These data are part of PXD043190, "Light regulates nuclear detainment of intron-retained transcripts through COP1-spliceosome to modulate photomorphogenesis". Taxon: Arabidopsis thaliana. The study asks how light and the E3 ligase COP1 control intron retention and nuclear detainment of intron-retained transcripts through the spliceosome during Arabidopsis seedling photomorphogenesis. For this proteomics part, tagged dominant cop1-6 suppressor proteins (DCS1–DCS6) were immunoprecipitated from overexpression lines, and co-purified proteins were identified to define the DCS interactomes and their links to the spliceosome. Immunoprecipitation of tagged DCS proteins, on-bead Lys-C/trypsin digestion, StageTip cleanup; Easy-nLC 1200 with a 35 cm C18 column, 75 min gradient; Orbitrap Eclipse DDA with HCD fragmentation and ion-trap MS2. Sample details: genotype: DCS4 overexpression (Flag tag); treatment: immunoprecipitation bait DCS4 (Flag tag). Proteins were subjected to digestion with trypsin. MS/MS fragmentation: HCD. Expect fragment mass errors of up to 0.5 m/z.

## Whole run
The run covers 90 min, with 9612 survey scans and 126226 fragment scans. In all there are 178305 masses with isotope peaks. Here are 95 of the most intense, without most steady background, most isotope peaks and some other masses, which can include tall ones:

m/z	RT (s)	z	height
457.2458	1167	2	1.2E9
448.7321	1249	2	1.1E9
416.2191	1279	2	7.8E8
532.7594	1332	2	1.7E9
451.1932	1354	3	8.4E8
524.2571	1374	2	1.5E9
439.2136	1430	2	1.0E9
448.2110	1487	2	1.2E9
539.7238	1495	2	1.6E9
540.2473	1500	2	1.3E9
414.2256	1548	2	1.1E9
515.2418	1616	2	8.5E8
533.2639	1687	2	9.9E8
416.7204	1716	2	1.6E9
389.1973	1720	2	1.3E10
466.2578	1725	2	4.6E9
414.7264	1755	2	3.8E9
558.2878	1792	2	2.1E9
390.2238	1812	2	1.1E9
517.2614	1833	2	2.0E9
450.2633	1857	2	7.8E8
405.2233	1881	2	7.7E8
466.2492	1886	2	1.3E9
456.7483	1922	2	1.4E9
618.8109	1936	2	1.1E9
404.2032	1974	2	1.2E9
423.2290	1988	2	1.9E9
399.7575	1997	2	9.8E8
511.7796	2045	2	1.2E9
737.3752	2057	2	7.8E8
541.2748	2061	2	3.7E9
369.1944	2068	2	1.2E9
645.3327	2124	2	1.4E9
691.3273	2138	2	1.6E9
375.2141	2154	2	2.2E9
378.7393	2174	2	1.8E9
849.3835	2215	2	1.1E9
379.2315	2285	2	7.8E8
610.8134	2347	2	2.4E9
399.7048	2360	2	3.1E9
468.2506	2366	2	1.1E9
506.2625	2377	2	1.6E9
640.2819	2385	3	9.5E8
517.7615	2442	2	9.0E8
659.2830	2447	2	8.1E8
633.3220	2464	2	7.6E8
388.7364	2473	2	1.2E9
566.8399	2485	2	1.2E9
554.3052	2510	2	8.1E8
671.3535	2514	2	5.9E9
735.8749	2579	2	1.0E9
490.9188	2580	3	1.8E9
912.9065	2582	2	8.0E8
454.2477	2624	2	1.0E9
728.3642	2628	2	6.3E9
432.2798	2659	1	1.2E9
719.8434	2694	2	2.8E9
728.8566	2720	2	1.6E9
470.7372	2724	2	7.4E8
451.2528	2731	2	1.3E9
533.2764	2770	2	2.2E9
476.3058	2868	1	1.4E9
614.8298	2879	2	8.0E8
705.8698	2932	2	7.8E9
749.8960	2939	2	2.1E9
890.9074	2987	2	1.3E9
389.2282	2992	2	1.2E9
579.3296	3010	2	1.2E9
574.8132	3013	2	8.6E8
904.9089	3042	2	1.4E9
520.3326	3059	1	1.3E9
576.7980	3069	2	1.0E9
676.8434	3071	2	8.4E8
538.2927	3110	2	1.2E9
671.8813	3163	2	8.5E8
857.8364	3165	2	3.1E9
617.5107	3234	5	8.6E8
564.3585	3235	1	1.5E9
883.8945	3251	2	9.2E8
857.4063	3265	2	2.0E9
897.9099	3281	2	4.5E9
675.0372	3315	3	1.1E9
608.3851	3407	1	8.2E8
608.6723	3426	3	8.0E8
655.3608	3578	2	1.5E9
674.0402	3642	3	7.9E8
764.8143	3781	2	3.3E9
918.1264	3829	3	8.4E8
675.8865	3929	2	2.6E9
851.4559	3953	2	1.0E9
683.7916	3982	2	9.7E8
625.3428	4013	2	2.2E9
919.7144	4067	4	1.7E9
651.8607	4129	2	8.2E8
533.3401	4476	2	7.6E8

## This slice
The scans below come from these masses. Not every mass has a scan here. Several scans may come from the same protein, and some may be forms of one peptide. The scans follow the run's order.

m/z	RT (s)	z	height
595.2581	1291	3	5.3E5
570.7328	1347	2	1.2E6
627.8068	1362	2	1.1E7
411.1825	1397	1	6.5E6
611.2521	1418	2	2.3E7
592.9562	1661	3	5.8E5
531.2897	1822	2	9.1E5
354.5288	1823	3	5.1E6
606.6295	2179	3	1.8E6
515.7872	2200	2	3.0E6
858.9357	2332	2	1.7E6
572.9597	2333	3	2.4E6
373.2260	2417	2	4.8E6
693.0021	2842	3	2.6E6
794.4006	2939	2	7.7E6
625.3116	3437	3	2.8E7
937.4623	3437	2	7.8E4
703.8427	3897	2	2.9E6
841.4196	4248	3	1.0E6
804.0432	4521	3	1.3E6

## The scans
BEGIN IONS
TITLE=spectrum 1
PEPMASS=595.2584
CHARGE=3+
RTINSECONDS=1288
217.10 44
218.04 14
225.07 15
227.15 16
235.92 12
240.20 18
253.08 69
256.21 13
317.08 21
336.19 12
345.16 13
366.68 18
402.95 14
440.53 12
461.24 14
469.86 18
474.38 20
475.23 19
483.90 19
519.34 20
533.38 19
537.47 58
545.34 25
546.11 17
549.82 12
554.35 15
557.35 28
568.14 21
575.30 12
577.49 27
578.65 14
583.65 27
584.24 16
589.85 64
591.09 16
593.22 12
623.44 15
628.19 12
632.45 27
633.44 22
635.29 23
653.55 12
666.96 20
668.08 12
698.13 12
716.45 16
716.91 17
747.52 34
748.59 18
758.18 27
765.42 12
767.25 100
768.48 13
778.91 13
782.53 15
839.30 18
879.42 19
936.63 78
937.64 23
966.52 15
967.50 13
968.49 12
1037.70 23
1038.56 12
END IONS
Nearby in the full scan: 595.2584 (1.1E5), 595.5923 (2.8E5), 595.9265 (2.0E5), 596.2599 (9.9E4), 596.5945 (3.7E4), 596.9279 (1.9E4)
Annotation: 217.10 y2 +PT | 345.16 y3 +K | 545.34 y5 +AE | 632.45 y6 +S | 747.52 y7 +D | 966.52 b9 | 483.90 b9 2+ | 1037.70 b10 +A | 519.34 b10 2+ | 474.38 y4 or y9 2+ | 748.59 y7 iso1 | 1038.56 b10 iso1
Proposed sequence: SPEPHDSSEADSAEKPT (55%)
Protein: Protein BTR1 (BTR1, Q9LZ82), if the peptide is right

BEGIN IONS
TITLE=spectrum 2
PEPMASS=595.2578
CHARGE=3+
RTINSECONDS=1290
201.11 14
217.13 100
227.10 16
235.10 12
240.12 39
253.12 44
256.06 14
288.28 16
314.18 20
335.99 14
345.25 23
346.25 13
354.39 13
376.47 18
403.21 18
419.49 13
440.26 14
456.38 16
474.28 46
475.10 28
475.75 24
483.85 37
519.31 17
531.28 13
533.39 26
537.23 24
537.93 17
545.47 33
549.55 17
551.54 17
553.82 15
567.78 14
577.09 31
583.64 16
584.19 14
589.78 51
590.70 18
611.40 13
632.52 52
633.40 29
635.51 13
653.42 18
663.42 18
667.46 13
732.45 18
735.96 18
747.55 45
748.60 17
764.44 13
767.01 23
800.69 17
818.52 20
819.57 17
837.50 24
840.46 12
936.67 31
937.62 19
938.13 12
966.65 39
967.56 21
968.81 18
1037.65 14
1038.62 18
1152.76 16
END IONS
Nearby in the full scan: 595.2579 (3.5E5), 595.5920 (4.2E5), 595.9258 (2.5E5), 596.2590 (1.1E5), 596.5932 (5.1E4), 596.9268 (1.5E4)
Annotation: 217.13 y2 +PT | 345.25 y3 +K | 545.47 y5 +AE | 632.52 y6 +S | 747.55 y7 +D | 818.52 y8 +A | 735.96 y14 2+ | 800.69 y15 2+ +E | 314.18 b3 +SPE | 663.42 b6 +PHD | 837.50 b8 +SS | 419.49 b8 2+ | 966.65 b9 +E | 483.85 b9 2+ | 1037.65 b10 +A | 519.31 b10 2+ | 1152.76 b11 +D | 577.09 b11 2+ | 456.38 y4-H2O | 732.45 b7-H2O | 611.40 b12-H2O 2+ | 474.28 y4 or y9 2+ | 748.60 y7 iso1 | 967.56 b9 iso1
Proposed sequence: SPEPHDSSEADSAEKPT (99%)
Protein: Protein BTR1 (BTR1, Q9LZ82)

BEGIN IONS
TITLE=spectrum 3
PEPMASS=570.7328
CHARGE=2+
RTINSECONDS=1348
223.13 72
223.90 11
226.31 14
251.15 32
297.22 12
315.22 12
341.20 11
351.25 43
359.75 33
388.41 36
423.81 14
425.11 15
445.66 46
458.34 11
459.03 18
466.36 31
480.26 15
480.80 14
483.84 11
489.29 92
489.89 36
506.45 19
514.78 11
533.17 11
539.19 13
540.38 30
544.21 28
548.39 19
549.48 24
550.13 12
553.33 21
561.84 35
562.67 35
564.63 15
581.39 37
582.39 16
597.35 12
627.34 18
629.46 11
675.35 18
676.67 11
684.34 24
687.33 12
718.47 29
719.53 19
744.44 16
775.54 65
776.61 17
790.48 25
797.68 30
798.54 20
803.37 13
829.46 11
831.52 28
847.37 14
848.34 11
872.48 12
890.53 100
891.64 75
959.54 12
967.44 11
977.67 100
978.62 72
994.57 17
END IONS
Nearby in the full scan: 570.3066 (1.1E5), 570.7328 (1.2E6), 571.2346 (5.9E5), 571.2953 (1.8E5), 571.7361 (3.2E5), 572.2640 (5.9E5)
Annotation: 351.25 y3 +GFK | 466.36 y4 +D | 581.39 y5 +D | 718.47 y6 +H | 359.75 y6 2+ | 775.54 y7 +G | 388.41 y7 2+ | 890.53 y8 +D | 977.67 y9 +S | 489.29 y9 2+ | 251.15 b2 +YS | 675.35 b6 | 790.48 b7 +D | 847.37 b8 +G | 994.57 b9 +F | 872.48 y8-H2O | 959.54 y9-H2O | 829.46 b8-H2O | 223.13 a2 | 561.84 precursor-H2O 2+ | 582.39 y5 iso1 | 776.61 y7 iso1 | 978.62 y9 iso1
Proposed sequence: YSDGHDDGFK (99%)
Protein: UDP-glycosyltransferase 75D1 (UGT75D1, O23406)

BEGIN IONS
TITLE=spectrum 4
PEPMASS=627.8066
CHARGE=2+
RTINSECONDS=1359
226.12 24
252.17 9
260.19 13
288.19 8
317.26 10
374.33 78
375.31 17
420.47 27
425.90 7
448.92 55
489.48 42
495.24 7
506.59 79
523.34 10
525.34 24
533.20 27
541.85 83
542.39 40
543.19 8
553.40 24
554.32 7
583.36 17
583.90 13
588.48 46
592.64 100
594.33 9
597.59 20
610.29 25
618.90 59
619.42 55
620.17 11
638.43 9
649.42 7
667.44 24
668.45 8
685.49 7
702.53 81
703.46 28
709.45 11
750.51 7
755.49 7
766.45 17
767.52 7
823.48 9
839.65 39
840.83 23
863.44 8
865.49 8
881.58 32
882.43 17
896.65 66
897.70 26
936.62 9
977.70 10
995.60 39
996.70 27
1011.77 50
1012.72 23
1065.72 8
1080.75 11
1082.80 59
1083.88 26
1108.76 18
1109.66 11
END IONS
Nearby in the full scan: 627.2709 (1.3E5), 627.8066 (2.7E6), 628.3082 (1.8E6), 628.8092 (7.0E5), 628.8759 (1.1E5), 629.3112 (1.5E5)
Annotation: 317.26 y3 +GLK | 374.33 y4 +G | 489.48 y5 +D | 588.48 y6 +V | 702.53 y7 +N | 839.65 y8 +H | 420.47 y8 2+ | 896.65 y9 +G | 448.92 y9 2+ | 1011.77 y10 +D | 506.59 y10 2+ | 1082.80 y11 +A | 541.85 y11 2+ | 592.64 y12 2+ +T | 553.40 b6 | 667.44 b7 +N | 766.45 b8 +V | 881.58 b9 +D | 995.60 b11 +GG | 1108.76 b12 +L | 685.49 y7-NH3 | 1065.72 y11-NH3 | 649.42 b7-H2O | 618.90 precursor-H2O 2+ | 375.31 y4 iso1 | 554.32 b6 iso1 | 668.45 b7 iso1 | 703.46 y7 iso1 | 767.52 b8 iso1 | 840.83 y8 iso1 | 882.43 b9 iso1 | 897.70 y9 iso1 | 996.70 b11 iso1 | 1012.72 y10 iso1 | 1083.88 y11 iso1 | 1109.66 b12 iso1
Proposed sequence: ATADGHNVDGGLK (99%)
Protein: Glycerol kinase (GLPK, Q9M8L4)

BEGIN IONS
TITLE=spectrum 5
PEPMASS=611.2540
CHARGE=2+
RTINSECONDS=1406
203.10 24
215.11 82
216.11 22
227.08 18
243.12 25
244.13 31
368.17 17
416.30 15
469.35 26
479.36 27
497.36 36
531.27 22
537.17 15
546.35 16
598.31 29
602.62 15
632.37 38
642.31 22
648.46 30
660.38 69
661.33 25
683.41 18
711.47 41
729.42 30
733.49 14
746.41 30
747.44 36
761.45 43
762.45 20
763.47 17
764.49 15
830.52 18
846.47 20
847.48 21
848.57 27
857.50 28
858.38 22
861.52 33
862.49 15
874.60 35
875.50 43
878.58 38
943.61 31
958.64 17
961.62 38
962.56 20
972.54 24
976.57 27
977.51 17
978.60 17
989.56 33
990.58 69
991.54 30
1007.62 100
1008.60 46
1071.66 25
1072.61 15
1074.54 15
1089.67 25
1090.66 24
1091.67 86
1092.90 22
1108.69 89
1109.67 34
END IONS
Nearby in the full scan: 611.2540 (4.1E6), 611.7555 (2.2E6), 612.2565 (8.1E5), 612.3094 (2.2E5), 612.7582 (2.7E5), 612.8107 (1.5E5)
Annotation: 648.46 y5 | 763.47 y6 +D | 878.58 y7 +D | 1007.62 y8 +E | 1108.69 y9 +T | 711.47 b6 | 874.60 b7 +Y | 961.62 b8 +S | 1089.67 b9 +Q | 943.61 b8-H2O | 1071.66 b9-H2O | 602.62 precursor-H2O 2+ | 962.56 b8 iso1 | 1008.60 y8 iso1 | 1109.67 y9 iso1
Proposed sequence: LTEDDHYSQN (99%)
Protein: Protein BTR1 (BTR1, Q9LZ82)

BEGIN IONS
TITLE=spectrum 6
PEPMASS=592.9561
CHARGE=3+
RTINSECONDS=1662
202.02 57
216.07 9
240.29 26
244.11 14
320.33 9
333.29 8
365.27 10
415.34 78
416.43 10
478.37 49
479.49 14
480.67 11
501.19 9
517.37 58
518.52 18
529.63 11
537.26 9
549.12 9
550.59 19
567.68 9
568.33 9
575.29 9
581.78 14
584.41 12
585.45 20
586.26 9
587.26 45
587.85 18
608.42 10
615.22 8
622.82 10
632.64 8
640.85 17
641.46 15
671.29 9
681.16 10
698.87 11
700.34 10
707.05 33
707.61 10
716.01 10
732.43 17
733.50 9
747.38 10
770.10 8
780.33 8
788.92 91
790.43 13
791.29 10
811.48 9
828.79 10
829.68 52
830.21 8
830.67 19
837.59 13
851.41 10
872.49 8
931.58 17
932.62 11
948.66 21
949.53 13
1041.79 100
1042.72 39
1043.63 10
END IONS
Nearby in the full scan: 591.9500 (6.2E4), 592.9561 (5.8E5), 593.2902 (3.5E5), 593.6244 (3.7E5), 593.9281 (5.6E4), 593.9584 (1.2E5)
Annotation: 333.29 y2 +WK | 517.37 y4 +PS | 732.43 y6 +SK | 829.68 y7 +P | 415.34 y7 2+ | 1041.79 y9 +PD | 585.45 y10 2+ +K | 707.05 y12 2+ +NE | 365.27 b3 +SNY | 608.42 b5 +NE | 948.66 b8 +KPD | 587.26 precursor-H2O 3+ | 518.52 y4 iso1 | 733.50 y6 iso1 | 949.53 b8 iso1 | 1042.72 y9 iso1
Proposed sequence: SNYNEKPDPSKPSWK (99%)
Protein: Beta-glucosidase 21 (BGLU21, Q9C525)

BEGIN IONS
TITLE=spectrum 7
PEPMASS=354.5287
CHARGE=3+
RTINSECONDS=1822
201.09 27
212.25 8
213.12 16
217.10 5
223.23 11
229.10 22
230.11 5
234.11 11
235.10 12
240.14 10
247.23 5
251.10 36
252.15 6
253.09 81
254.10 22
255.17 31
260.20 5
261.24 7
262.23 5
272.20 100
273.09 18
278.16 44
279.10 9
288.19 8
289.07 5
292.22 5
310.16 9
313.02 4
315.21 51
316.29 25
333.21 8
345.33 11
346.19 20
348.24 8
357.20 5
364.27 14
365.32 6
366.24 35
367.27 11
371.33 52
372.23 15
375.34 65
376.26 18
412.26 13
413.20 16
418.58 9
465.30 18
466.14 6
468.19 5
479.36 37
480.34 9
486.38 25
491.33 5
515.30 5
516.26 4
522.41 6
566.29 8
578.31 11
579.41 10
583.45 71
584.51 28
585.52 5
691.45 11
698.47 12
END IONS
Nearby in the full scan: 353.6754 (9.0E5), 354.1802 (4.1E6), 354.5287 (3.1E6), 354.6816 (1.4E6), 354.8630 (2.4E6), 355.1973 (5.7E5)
Annotation: 272.20 y2 +PR | 371.33 y3 +V | 486.38 y4 +D | 583.45 y5 +P | 292.22 y5 2+ | 698.47 y6 +D | 418.58 y7 2+ +H | 364.27 b3 +LLH | 479.36 b4 +D | 240.14 b4 2+ | 691.45 b6 +PD | 372.23 y3 iso1 | 480.34 b4 iso1 | 584.51 y5 iso1
Proposed sequence: LLHDPDVPR (99%)
Protein: CCR4-NOT transcription complex subunit 11 (AN1_LOCUS22628, A0A654G253)

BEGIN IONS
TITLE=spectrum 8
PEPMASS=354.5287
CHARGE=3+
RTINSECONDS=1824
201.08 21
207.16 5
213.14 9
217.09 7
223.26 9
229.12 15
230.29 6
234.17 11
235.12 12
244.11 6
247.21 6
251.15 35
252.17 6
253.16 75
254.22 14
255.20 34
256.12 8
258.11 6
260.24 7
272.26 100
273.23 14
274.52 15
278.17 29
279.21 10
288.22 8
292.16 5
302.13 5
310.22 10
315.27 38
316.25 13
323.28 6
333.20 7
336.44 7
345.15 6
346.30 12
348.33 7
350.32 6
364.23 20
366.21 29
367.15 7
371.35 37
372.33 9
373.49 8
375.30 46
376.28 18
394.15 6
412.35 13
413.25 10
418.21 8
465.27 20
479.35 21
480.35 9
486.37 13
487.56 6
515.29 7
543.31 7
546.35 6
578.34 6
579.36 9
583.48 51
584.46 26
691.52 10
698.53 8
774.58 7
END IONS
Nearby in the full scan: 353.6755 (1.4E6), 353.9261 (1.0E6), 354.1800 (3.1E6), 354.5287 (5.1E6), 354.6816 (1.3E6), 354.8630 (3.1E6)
The same precursor as scan 7 and at about the same time. Recurring here: scan 7's b6, y2, y3, y4, y5, y5 2+, y6 and y7 2+.
Annotation: 272.26 y2 +PR | 371.35 y3 +V | 486.37 y4 +D | 583.48 y5 +P | 292.16 y5 2+ | 698.53 y6 +D | 418.21 y7 2+ +H | 364.23 b3 +LLH | 479.35 b4 +D | 691.52 b6 +PD | 255.20 y2-NH3 | 346.30 b6 2+ or b3-H2O | 372.33 y3 iso1 | 480.35 b4 iso1 | 487.56 y4 iso1 | 584.46 y5 iso1
Proposed sequence: LLHDPDVPR (98%)
Protein: CCR4-NOT transcription complex subunit 11 (AN1_LOCUS22628, A0A654G253)

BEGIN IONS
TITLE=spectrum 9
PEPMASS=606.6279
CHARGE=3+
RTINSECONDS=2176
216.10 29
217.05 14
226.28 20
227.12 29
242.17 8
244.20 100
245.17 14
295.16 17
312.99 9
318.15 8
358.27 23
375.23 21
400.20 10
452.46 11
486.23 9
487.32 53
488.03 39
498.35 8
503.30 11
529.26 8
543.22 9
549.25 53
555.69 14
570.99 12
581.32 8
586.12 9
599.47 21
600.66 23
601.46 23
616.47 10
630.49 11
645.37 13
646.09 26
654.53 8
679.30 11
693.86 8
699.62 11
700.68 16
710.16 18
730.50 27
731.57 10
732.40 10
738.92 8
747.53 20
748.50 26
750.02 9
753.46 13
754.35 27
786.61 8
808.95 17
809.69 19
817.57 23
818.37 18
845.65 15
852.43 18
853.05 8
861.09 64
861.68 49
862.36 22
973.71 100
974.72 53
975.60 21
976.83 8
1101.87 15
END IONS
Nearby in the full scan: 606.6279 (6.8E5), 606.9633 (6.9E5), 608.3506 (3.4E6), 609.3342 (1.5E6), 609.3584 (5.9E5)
Annotation: 244.20 y2 +PK | 375.23 y3 +M | 503.30 y4 +Q | 616.47 y5 +I | 747.53 y6 +M | 973.71 y8 +PE | 487.32 y8 2+ | 645.37 y11 2+ +TSK | 710.16 y12 2+ +E | 753.46 y13 2+ +S | 817.57 y14 2+ +Q | 861.09 y15 2+ +S | 400.20 b4 | 529.26 b5 +E | 630.49 b6 +T | 845.65 b8 +SK | 226.28 y2-H2O | 227.12 y2-NH3 | 358.27 y3-NH3 | 486.23 y4-NH3 | 599.47 y5-NH3 | 730.50 y6-NH3 | 295.16 b3-H2O | 731.57 y6-NH3 iso1 | 974.72 y8 iso1
Proposed sequence: PSQSETSKPEMIQMPK (99%)
Protein: hypothetical protein (AT9943_LOCUS14073, A0A7G2EYR4)

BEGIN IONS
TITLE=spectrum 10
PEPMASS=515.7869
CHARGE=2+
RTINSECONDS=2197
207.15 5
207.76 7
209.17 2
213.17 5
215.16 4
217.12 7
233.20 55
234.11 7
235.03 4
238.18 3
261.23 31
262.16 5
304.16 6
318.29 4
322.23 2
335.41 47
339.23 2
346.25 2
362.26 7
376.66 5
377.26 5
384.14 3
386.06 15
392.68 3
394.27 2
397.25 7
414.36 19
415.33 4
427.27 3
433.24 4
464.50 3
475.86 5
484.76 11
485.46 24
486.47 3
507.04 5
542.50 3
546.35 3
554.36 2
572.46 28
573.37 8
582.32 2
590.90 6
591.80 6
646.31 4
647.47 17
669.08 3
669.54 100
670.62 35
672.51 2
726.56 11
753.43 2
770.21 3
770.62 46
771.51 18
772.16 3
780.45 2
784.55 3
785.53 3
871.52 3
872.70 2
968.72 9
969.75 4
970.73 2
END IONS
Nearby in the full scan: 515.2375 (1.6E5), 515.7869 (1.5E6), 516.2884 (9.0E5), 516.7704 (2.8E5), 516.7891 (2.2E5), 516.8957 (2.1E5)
Annotation: 414.36 y4 | 485.46 y5 +A | 572.46 y6 +S | 669.54 y7 +P | 335.41 y7 2+ | 770.62 y8 +T | 386.06 y8 2+ | 261.23 b2 +FI | 362.26 b3 +T | 546.35 b5 +PS | 397.25 y4-NH3 | 554.36 y6-H2O | 753.43 y8-NH3 | 233.20 a2 | 415.33 y4 iso1 | 486.47 y5 iso1 | 573.37 y6 iso1 | 670.62 y7 iso1 | 771.51 y8 iso1
Proposed sequence: FITPSAPAAR (99%)
Protein: HPP transmembrane region domain-containing protein (Q8LAK4)

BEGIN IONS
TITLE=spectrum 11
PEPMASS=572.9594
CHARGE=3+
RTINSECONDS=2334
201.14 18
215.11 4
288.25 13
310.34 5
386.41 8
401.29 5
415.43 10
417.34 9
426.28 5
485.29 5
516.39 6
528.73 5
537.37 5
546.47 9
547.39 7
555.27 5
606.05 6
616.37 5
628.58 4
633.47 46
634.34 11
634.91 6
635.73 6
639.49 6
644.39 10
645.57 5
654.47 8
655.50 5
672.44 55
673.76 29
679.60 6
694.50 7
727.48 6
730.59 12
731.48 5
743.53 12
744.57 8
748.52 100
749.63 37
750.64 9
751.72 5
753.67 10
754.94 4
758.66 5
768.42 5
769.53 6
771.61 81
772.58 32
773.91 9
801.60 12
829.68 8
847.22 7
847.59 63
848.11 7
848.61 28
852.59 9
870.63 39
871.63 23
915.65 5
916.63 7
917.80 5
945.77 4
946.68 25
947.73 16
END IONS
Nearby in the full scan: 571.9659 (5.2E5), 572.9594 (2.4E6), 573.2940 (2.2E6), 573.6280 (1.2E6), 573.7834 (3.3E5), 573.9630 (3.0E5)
Annotation: 288.25 y2 +IR | 417.34 y3 +E | 546.47 y4 +E | 633.47 y5 +S | 748.52 y6 +D | 847.59 y7 +V | 946.68 y8 +V | 730.59 y13 2+ | 516.39 b4 | 672.44 b6 +GV | 771.61 b7 +V | 386.41 b7 2+ | 870.63 b8 +V | 415.43 y7-H2O 2+ | 654.47 b6-H2O | 852.59 b8-H2O | 634.34 y5 iso1 | 749.63 y6 iso1 | 772.58 b7 iso1 | 871.63 b8 iso1 | 947.73 y8 iso1
Proposed sequence: KEEEGVVVVDSEEIR (99%)
Protein: UDP-glycosyltransferase 75D1 (UGT75D1, O23406)

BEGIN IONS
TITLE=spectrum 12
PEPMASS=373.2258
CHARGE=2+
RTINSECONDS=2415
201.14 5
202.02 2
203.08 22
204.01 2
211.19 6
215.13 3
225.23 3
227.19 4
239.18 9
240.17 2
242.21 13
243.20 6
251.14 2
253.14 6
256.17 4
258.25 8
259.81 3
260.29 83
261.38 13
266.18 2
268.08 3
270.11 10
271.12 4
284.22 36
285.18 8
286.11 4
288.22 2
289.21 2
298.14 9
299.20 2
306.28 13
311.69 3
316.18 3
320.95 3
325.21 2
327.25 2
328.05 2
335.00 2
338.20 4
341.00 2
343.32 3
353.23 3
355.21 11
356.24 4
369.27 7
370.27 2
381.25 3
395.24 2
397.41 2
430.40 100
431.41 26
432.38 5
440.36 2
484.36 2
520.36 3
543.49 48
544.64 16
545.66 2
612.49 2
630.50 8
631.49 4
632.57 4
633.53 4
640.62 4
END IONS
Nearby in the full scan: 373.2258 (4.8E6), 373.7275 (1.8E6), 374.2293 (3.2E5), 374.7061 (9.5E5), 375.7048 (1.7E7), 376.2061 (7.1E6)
Annotation: 260.29 y2 +IK | 430.40 y4 +GI | 543.49 y5 +L | 630.50 y6 +S | 203.08 b2 +DS | 316.18 b3 +L | 242.21 y2-H2O | 612.49 y6-H2O | 298.14 b3-H2O | 355.21 b4-H2O | 288.22 a3 | 431.41 y4 iso1 | 544.64 y5 iso1
Proposed sequence: DSLGIIK (40%)
Protein: Glycerol kinase (GLPK, Q9M8L4) (or a close relative), if the peptide is right

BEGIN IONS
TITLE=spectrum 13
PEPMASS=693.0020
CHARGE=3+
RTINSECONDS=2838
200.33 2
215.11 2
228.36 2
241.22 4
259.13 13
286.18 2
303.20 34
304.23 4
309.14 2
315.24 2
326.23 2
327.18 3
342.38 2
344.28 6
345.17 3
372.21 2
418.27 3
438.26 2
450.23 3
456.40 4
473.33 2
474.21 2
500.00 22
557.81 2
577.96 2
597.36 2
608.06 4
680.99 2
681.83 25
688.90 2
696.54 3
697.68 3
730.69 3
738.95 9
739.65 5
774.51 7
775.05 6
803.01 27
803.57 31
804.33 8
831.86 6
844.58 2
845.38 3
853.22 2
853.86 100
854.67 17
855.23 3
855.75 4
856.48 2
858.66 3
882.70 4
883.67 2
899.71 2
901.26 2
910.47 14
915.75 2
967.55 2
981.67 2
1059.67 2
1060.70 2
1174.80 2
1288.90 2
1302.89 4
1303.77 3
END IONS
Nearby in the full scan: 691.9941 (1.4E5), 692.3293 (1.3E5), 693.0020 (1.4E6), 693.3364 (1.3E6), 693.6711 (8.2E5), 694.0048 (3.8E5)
Annotation: 303.20 y2 +QR | 418.27 y3 +D | 450.23 y7 2+ | 500.00 y8 2+ +V | 608.06 y10 2+ +TD | 681.83 y11 2+ +F | 738.95 y12 2+ +D | 774.51 y13 2+ +A | 803.01 y14 2+ +G | 853.86 y15 2+ +T | 259.13 b3 +GSN | 372.21 b4 +I | 473.33 b5 +T | 241.22 b3-H2O
Proposed sequence: GSNITGADFTDVPLRDDQR (99%)
Protein: Thylakoid lumenal 15 kDa protein 1, chloroplastic (At2g44920, O22160)

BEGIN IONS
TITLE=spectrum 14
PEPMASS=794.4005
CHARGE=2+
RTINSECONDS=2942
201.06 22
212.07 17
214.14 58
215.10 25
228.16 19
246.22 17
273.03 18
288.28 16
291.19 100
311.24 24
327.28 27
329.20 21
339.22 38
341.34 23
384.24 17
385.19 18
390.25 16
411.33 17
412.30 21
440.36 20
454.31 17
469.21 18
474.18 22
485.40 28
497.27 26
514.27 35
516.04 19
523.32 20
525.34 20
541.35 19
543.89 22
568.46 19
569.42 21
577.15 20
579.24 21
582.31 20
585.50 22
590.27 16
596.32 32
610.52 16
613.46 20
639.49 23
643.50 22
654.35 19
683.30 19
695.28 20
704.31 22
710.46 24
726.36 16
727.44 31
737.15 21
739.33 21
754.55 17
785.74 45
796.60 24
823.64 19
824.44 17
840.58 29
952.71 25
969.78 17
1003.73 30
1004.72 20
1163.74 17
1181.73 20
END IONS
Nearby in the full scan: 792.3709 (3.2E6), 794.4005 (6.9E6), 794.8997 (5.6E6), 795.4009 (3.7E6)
Annotation: 291.19 y3 +TGN | 390.25 y4 +V | 214.14 b2 +VN | 327.28 b3 +L | 613.46 b6 +TNA | 727.44 b7 +N | 840.58 b8 +L | 411.33 b4-NH3 | 525.34 b5-NH3 | 596.32 b6-NH3 | 710.46 b7-NH3 | 1181.73 b12-NH3 | 514.27 a5 | 785.74 precursor-H2O 2+
Proposed sequence: VNLTNANLEGATVTGN (99%)
Protein: Thylakoid lumenal 15 kDa protein 1, chloroplastic (At2g44920, O22160)

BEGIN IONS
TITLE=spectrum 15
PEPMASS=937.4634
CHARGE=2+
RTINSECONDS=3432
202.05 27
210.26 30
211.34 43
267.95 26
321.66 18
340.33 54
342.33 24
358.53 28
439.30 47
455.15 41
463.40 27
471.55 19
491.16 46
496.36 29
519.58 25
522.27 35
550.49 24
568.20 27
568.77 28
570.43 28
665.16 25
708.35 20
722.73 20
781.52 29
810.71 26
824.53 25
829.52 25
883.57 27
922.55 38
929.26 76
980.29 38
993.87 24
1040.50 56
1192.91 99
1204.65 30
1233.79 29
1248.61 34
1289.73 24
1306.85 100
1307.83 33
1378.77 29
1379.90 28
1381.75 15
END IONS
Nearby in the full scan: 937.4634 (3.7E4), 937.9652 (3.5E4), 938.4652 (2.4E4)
Annotation: 358.53 y3 +HTT | 471.55 y4 +L | 568.77 y5 +P | 883.57 y8 +LSD | 1192.91 y11 +ATH | 1378.77 y12 +W | 496.36 b5 | 1306.85 b12 | 340.33 y3-H2O | 550.49 y5-H2O | 1289.73 b12-NH3 | 1307.83 b12 iso1 | 1379.90 y12 iso1
Proposed sequence: GPLNNWATHLSDPLHTT (70%)
Protein: Chlorophyll a-b binding protein CP29.2, chloroplastic (LHCB4.2, Q9XF88) (or a close relative), if the peptide is right

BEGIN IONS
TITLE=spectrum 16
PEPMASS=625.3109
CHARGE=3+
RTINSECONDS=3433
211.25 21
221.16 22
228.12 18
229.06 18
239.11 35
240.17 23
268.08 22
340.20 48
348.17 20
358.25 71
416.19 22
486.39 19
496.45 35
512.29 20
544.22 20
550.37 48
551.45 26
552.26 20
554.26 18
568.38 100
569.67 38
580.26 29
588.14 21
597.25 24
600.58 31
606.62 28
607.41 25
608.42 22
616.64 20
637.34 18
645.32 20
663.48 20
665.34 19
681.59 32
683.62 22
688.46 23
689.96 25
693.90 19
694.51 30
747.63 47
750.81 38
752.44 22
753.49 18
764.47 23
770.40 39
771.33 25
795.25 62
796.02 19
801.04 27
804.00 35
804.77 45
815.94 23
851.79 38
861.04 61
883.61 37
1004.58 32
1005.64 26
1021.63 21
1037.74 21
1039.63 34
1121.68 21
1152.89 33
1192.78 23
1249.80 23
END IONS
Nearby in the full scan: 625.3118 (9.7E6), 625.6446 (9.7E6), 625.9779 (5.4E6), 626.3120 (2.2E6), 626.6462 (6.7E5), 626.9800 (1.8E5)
Annotation: 221.16 y2 +TT | 358.25 y3 +H | 568.38 y5 +PL | 770.40 y7 +SD | 883.61 y8 +L | 1121.68 y10 +TH | 1192.78 y11 +A | 597.25 y11 2+ | 689.96 y12 2+ +W | 804.00 y14 2+ +NN | 606.62 y16 3+ +PL | 268.08 b3 +GPL | 496.45 b9 2+ | 550.37 y5-H2O | 752.44 y7-H2O | 665.34 b6-NH3 or y6-H2O | 771.33 y7 iso1
Proposed sequence: GPLNNWATHLSDPLHTT (99%)
Protein: Chlorophyll a-b binding protein CP29.2, chloroplastic (LHCB4.2, Q9XF88) (or a close relative)

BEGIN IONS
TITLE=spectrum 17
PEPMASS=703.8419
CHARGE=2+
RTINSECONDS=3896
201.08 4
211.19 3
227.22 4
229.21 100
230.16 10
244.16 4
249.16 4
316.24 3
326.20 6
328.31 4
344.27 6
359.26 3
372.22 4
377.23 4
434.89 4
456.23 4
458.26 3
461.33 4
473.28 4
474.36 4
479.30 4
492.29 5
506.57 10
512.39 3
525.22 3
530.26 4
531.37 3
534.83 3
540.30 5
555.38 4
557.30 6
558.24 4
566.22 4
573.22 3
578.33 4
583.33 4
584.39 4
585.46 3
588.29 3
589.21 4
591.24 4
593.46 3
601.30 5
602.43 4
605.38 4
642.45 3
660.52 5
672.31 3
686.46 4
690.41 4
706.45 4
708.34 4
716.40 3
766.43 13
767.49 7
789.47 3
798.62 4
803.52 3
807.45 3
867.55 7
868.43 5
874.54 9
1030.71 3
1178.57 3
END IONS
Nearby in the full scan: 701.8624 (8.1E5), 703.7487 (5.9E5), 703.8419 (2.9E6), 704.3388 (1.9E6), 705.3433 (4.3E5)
Annotation: 229.21 y2 +PL | 328.31 y3 +V | 372.22 b4 | 473.28 b5 +T | 530.26 b6 +G | 601.30 b7 +A | 716.40 b8 +D | 1178.57 b12 | 211.19 y2-H2O | 456.23 b5-NH3 | 512.39 b6-H2O | 583.33 b7-H2O | 584.39 b7-NH3 | 344.27 a4
Proposed sequence: GSNITGADFTDVPL (99%)
Protein: Thylakoid lumenal 15 kDa protein 1, chloroplastic (At2g44920, O22160)

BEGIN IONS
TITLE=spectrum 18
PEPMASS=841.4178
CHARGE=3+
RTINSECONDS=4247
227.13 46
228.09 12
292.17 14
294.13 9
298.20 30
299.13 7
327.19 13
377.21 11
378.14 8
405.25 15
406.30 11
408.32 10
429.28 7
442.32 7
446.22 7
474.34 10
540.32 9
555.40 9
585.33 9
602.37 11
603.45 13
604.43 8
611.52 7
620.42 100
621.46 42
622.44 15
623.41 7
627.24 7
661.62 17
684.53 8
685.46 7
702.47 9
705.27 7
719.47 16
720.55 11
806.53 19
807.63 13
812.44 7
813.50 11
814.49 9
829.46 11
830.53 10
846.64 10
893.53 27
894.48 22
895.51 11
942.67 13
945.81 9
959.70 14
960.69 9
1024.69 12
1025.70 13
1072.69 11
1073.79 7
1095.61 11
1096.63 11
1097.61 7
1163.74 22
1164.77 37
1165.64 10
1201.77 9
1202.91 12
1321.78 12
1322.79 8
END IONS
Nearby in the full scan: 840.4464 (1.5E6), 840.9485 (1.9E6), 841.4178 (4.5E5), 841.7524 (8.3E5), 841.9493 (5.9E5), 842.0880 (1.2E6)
Annotation: 408.32 y3 +NFK | 620.42 y5 +PD | 719.47 y6 +V | 806.53 y7 +S | 893.53 y8 +S | 1024.69 y9 +M | 1095.61 y10 +A | 1321.78 y12 +PE | 661.62 y12 2+ | 227.13 b2 +IL | 555.40 b5 +INT | 959.70 b8 +FQE | 1072.69 b9 +L | 1201.77 b10 +E | 602.37 y5-H2O | 684.53 b6-H2O | 813.50 b7-NH3 | 702.47 b6 or y6-NH3 | 621.46 y5 iso1 | 960.69 b8 iso1 | 1073.79 b9 iso1 | 1322.79 y12 iso1
Proposed sequence: ILINTFQELEPEAMSSVPDNFK (99%)
Protein: UDP-glycosyltransferase 75D1 (UGT75D1, O23406)

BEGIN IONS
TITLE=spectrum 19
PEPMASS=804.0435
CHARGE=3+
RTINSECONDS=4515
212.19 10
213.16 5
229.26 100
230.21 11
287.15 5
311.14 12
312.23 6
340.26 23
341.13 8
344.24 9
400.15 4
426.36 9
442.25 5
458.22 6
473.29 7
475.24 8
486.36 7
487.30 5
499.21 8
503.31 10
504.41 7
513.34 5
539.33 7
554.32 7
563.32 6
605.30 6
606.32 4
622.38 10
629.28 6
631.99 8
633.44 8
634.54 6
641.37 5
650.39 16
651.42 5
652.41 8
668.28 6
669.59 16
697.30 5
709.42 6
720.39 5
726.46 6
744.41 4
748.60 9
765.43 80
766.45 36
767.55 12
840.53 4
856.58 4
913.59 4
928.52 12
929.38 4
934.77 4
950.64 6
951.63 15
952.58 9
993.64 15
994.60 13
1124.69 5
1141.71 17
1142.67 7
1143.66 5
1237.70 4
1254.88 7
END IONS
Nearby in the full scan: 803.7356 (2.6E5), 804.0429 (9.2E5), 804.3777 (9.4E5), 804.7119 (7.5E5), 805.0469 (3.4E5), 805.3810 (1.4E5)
Annotation: 229.26 y2 +PL | 344.24 y3 +D | 993.64 y9 | 513.34 b5 | 669.59 b7 +GV | 726.46 b8 +G | 1141.71 b12 | 1254.88 b13 +L | 473.29 y4-H2O | 765.43 y6-NH3 | 652.41 b7-NH3 | 951.63 b19-H2O 2+ | 766.45 y6-NH3 iso1 | 1142.67 b12 iso1
Proposed sequence: INGLDGVGEGNDLYPGGQYFDPL (90%)
Protein: Chlorophyll a-b binding protein 3, chloroplastic (LHCB3, Q9S7M0)

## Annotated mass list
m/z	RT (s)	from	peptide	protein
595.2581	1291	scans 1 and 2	SPEPHDSSEADSAEKPT	BTR1
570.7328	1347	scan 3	YSDGHDDGFK	UGT75D1
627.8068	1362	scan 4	ATADGHNVDGGLK	GLPK
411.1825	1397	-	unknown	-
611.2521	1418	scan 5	LTEDDHYSQN	BTR1
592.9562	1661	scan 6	SNYNEKPDPSKPSWK	BGLU21
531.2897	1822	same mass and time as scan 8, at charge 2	LLHDPDVPR	CCR4-NOT transcription complex subunit 11 (A0A654G253)
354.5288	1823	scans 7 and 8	LLHDPDVPR	CCR4-NOT transcription complex subunit 11 (A0A654G253)
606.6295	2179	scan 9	PSQSETSKPEMIQMPK	hypothetical protein (A0A7G2EYR4)
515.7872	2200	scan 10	FITPSAPAAR	HPP transmembrane region domain-containing protein (Q8LAK4)
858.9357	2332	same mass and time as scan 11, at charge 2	KEEEGVVVVDSEEIR	UGT75D1
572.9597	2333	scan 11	KEEEGVVVVDSEEIR	UGT75D1
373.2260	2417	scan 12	DSLGIIK (only a guess)	GLPK (or a close relative), if the peptide is right
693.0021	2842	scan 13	GSNITGADFTDVPLRDDQR	At2g44920
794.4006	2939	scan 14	VNLTNANLEGATVTGN	At2g44920
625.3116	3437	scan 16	GPLNNWATHLSDPLHTT	LHCB4.2 (or a close relative)
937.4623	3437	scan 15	GPLNNWATHLSDPLHTT (uncertain)	LHCB4.2 (or a close relative), if the peptide is right
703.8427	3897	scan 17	GSNITGADFTDVPL	At2g44920
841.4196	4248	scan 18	ILINTFQELEPEAMSSVPDNFK	UGT75D1
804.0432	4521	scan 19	INGLDGVGEGNDLYPGGQYFDPL	LHCB3

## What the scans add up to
- Scans 2 and 5: 2 peptides of Protein BTR1 (BTR1, Q9LZ82). These scans cover residues 19-35 and 191-200 of its 313 residues. Scan 1 may belong here too.
- Scans 3, 11 and 18: 3 peptides of UDP-glycosyltransferase 75D1 (UGT75D1, O23406). These scans cover residues 72-81, 227-248 and 413-427 of its 474 residues.
- Scans 13, 14 and 17: 3 peptides of Thylakoid lumenal 15 kDa protein 1, chloroplastic (At2g44920, O22160). These scans cover residues 161-176 and 181-199 of its 224 residues.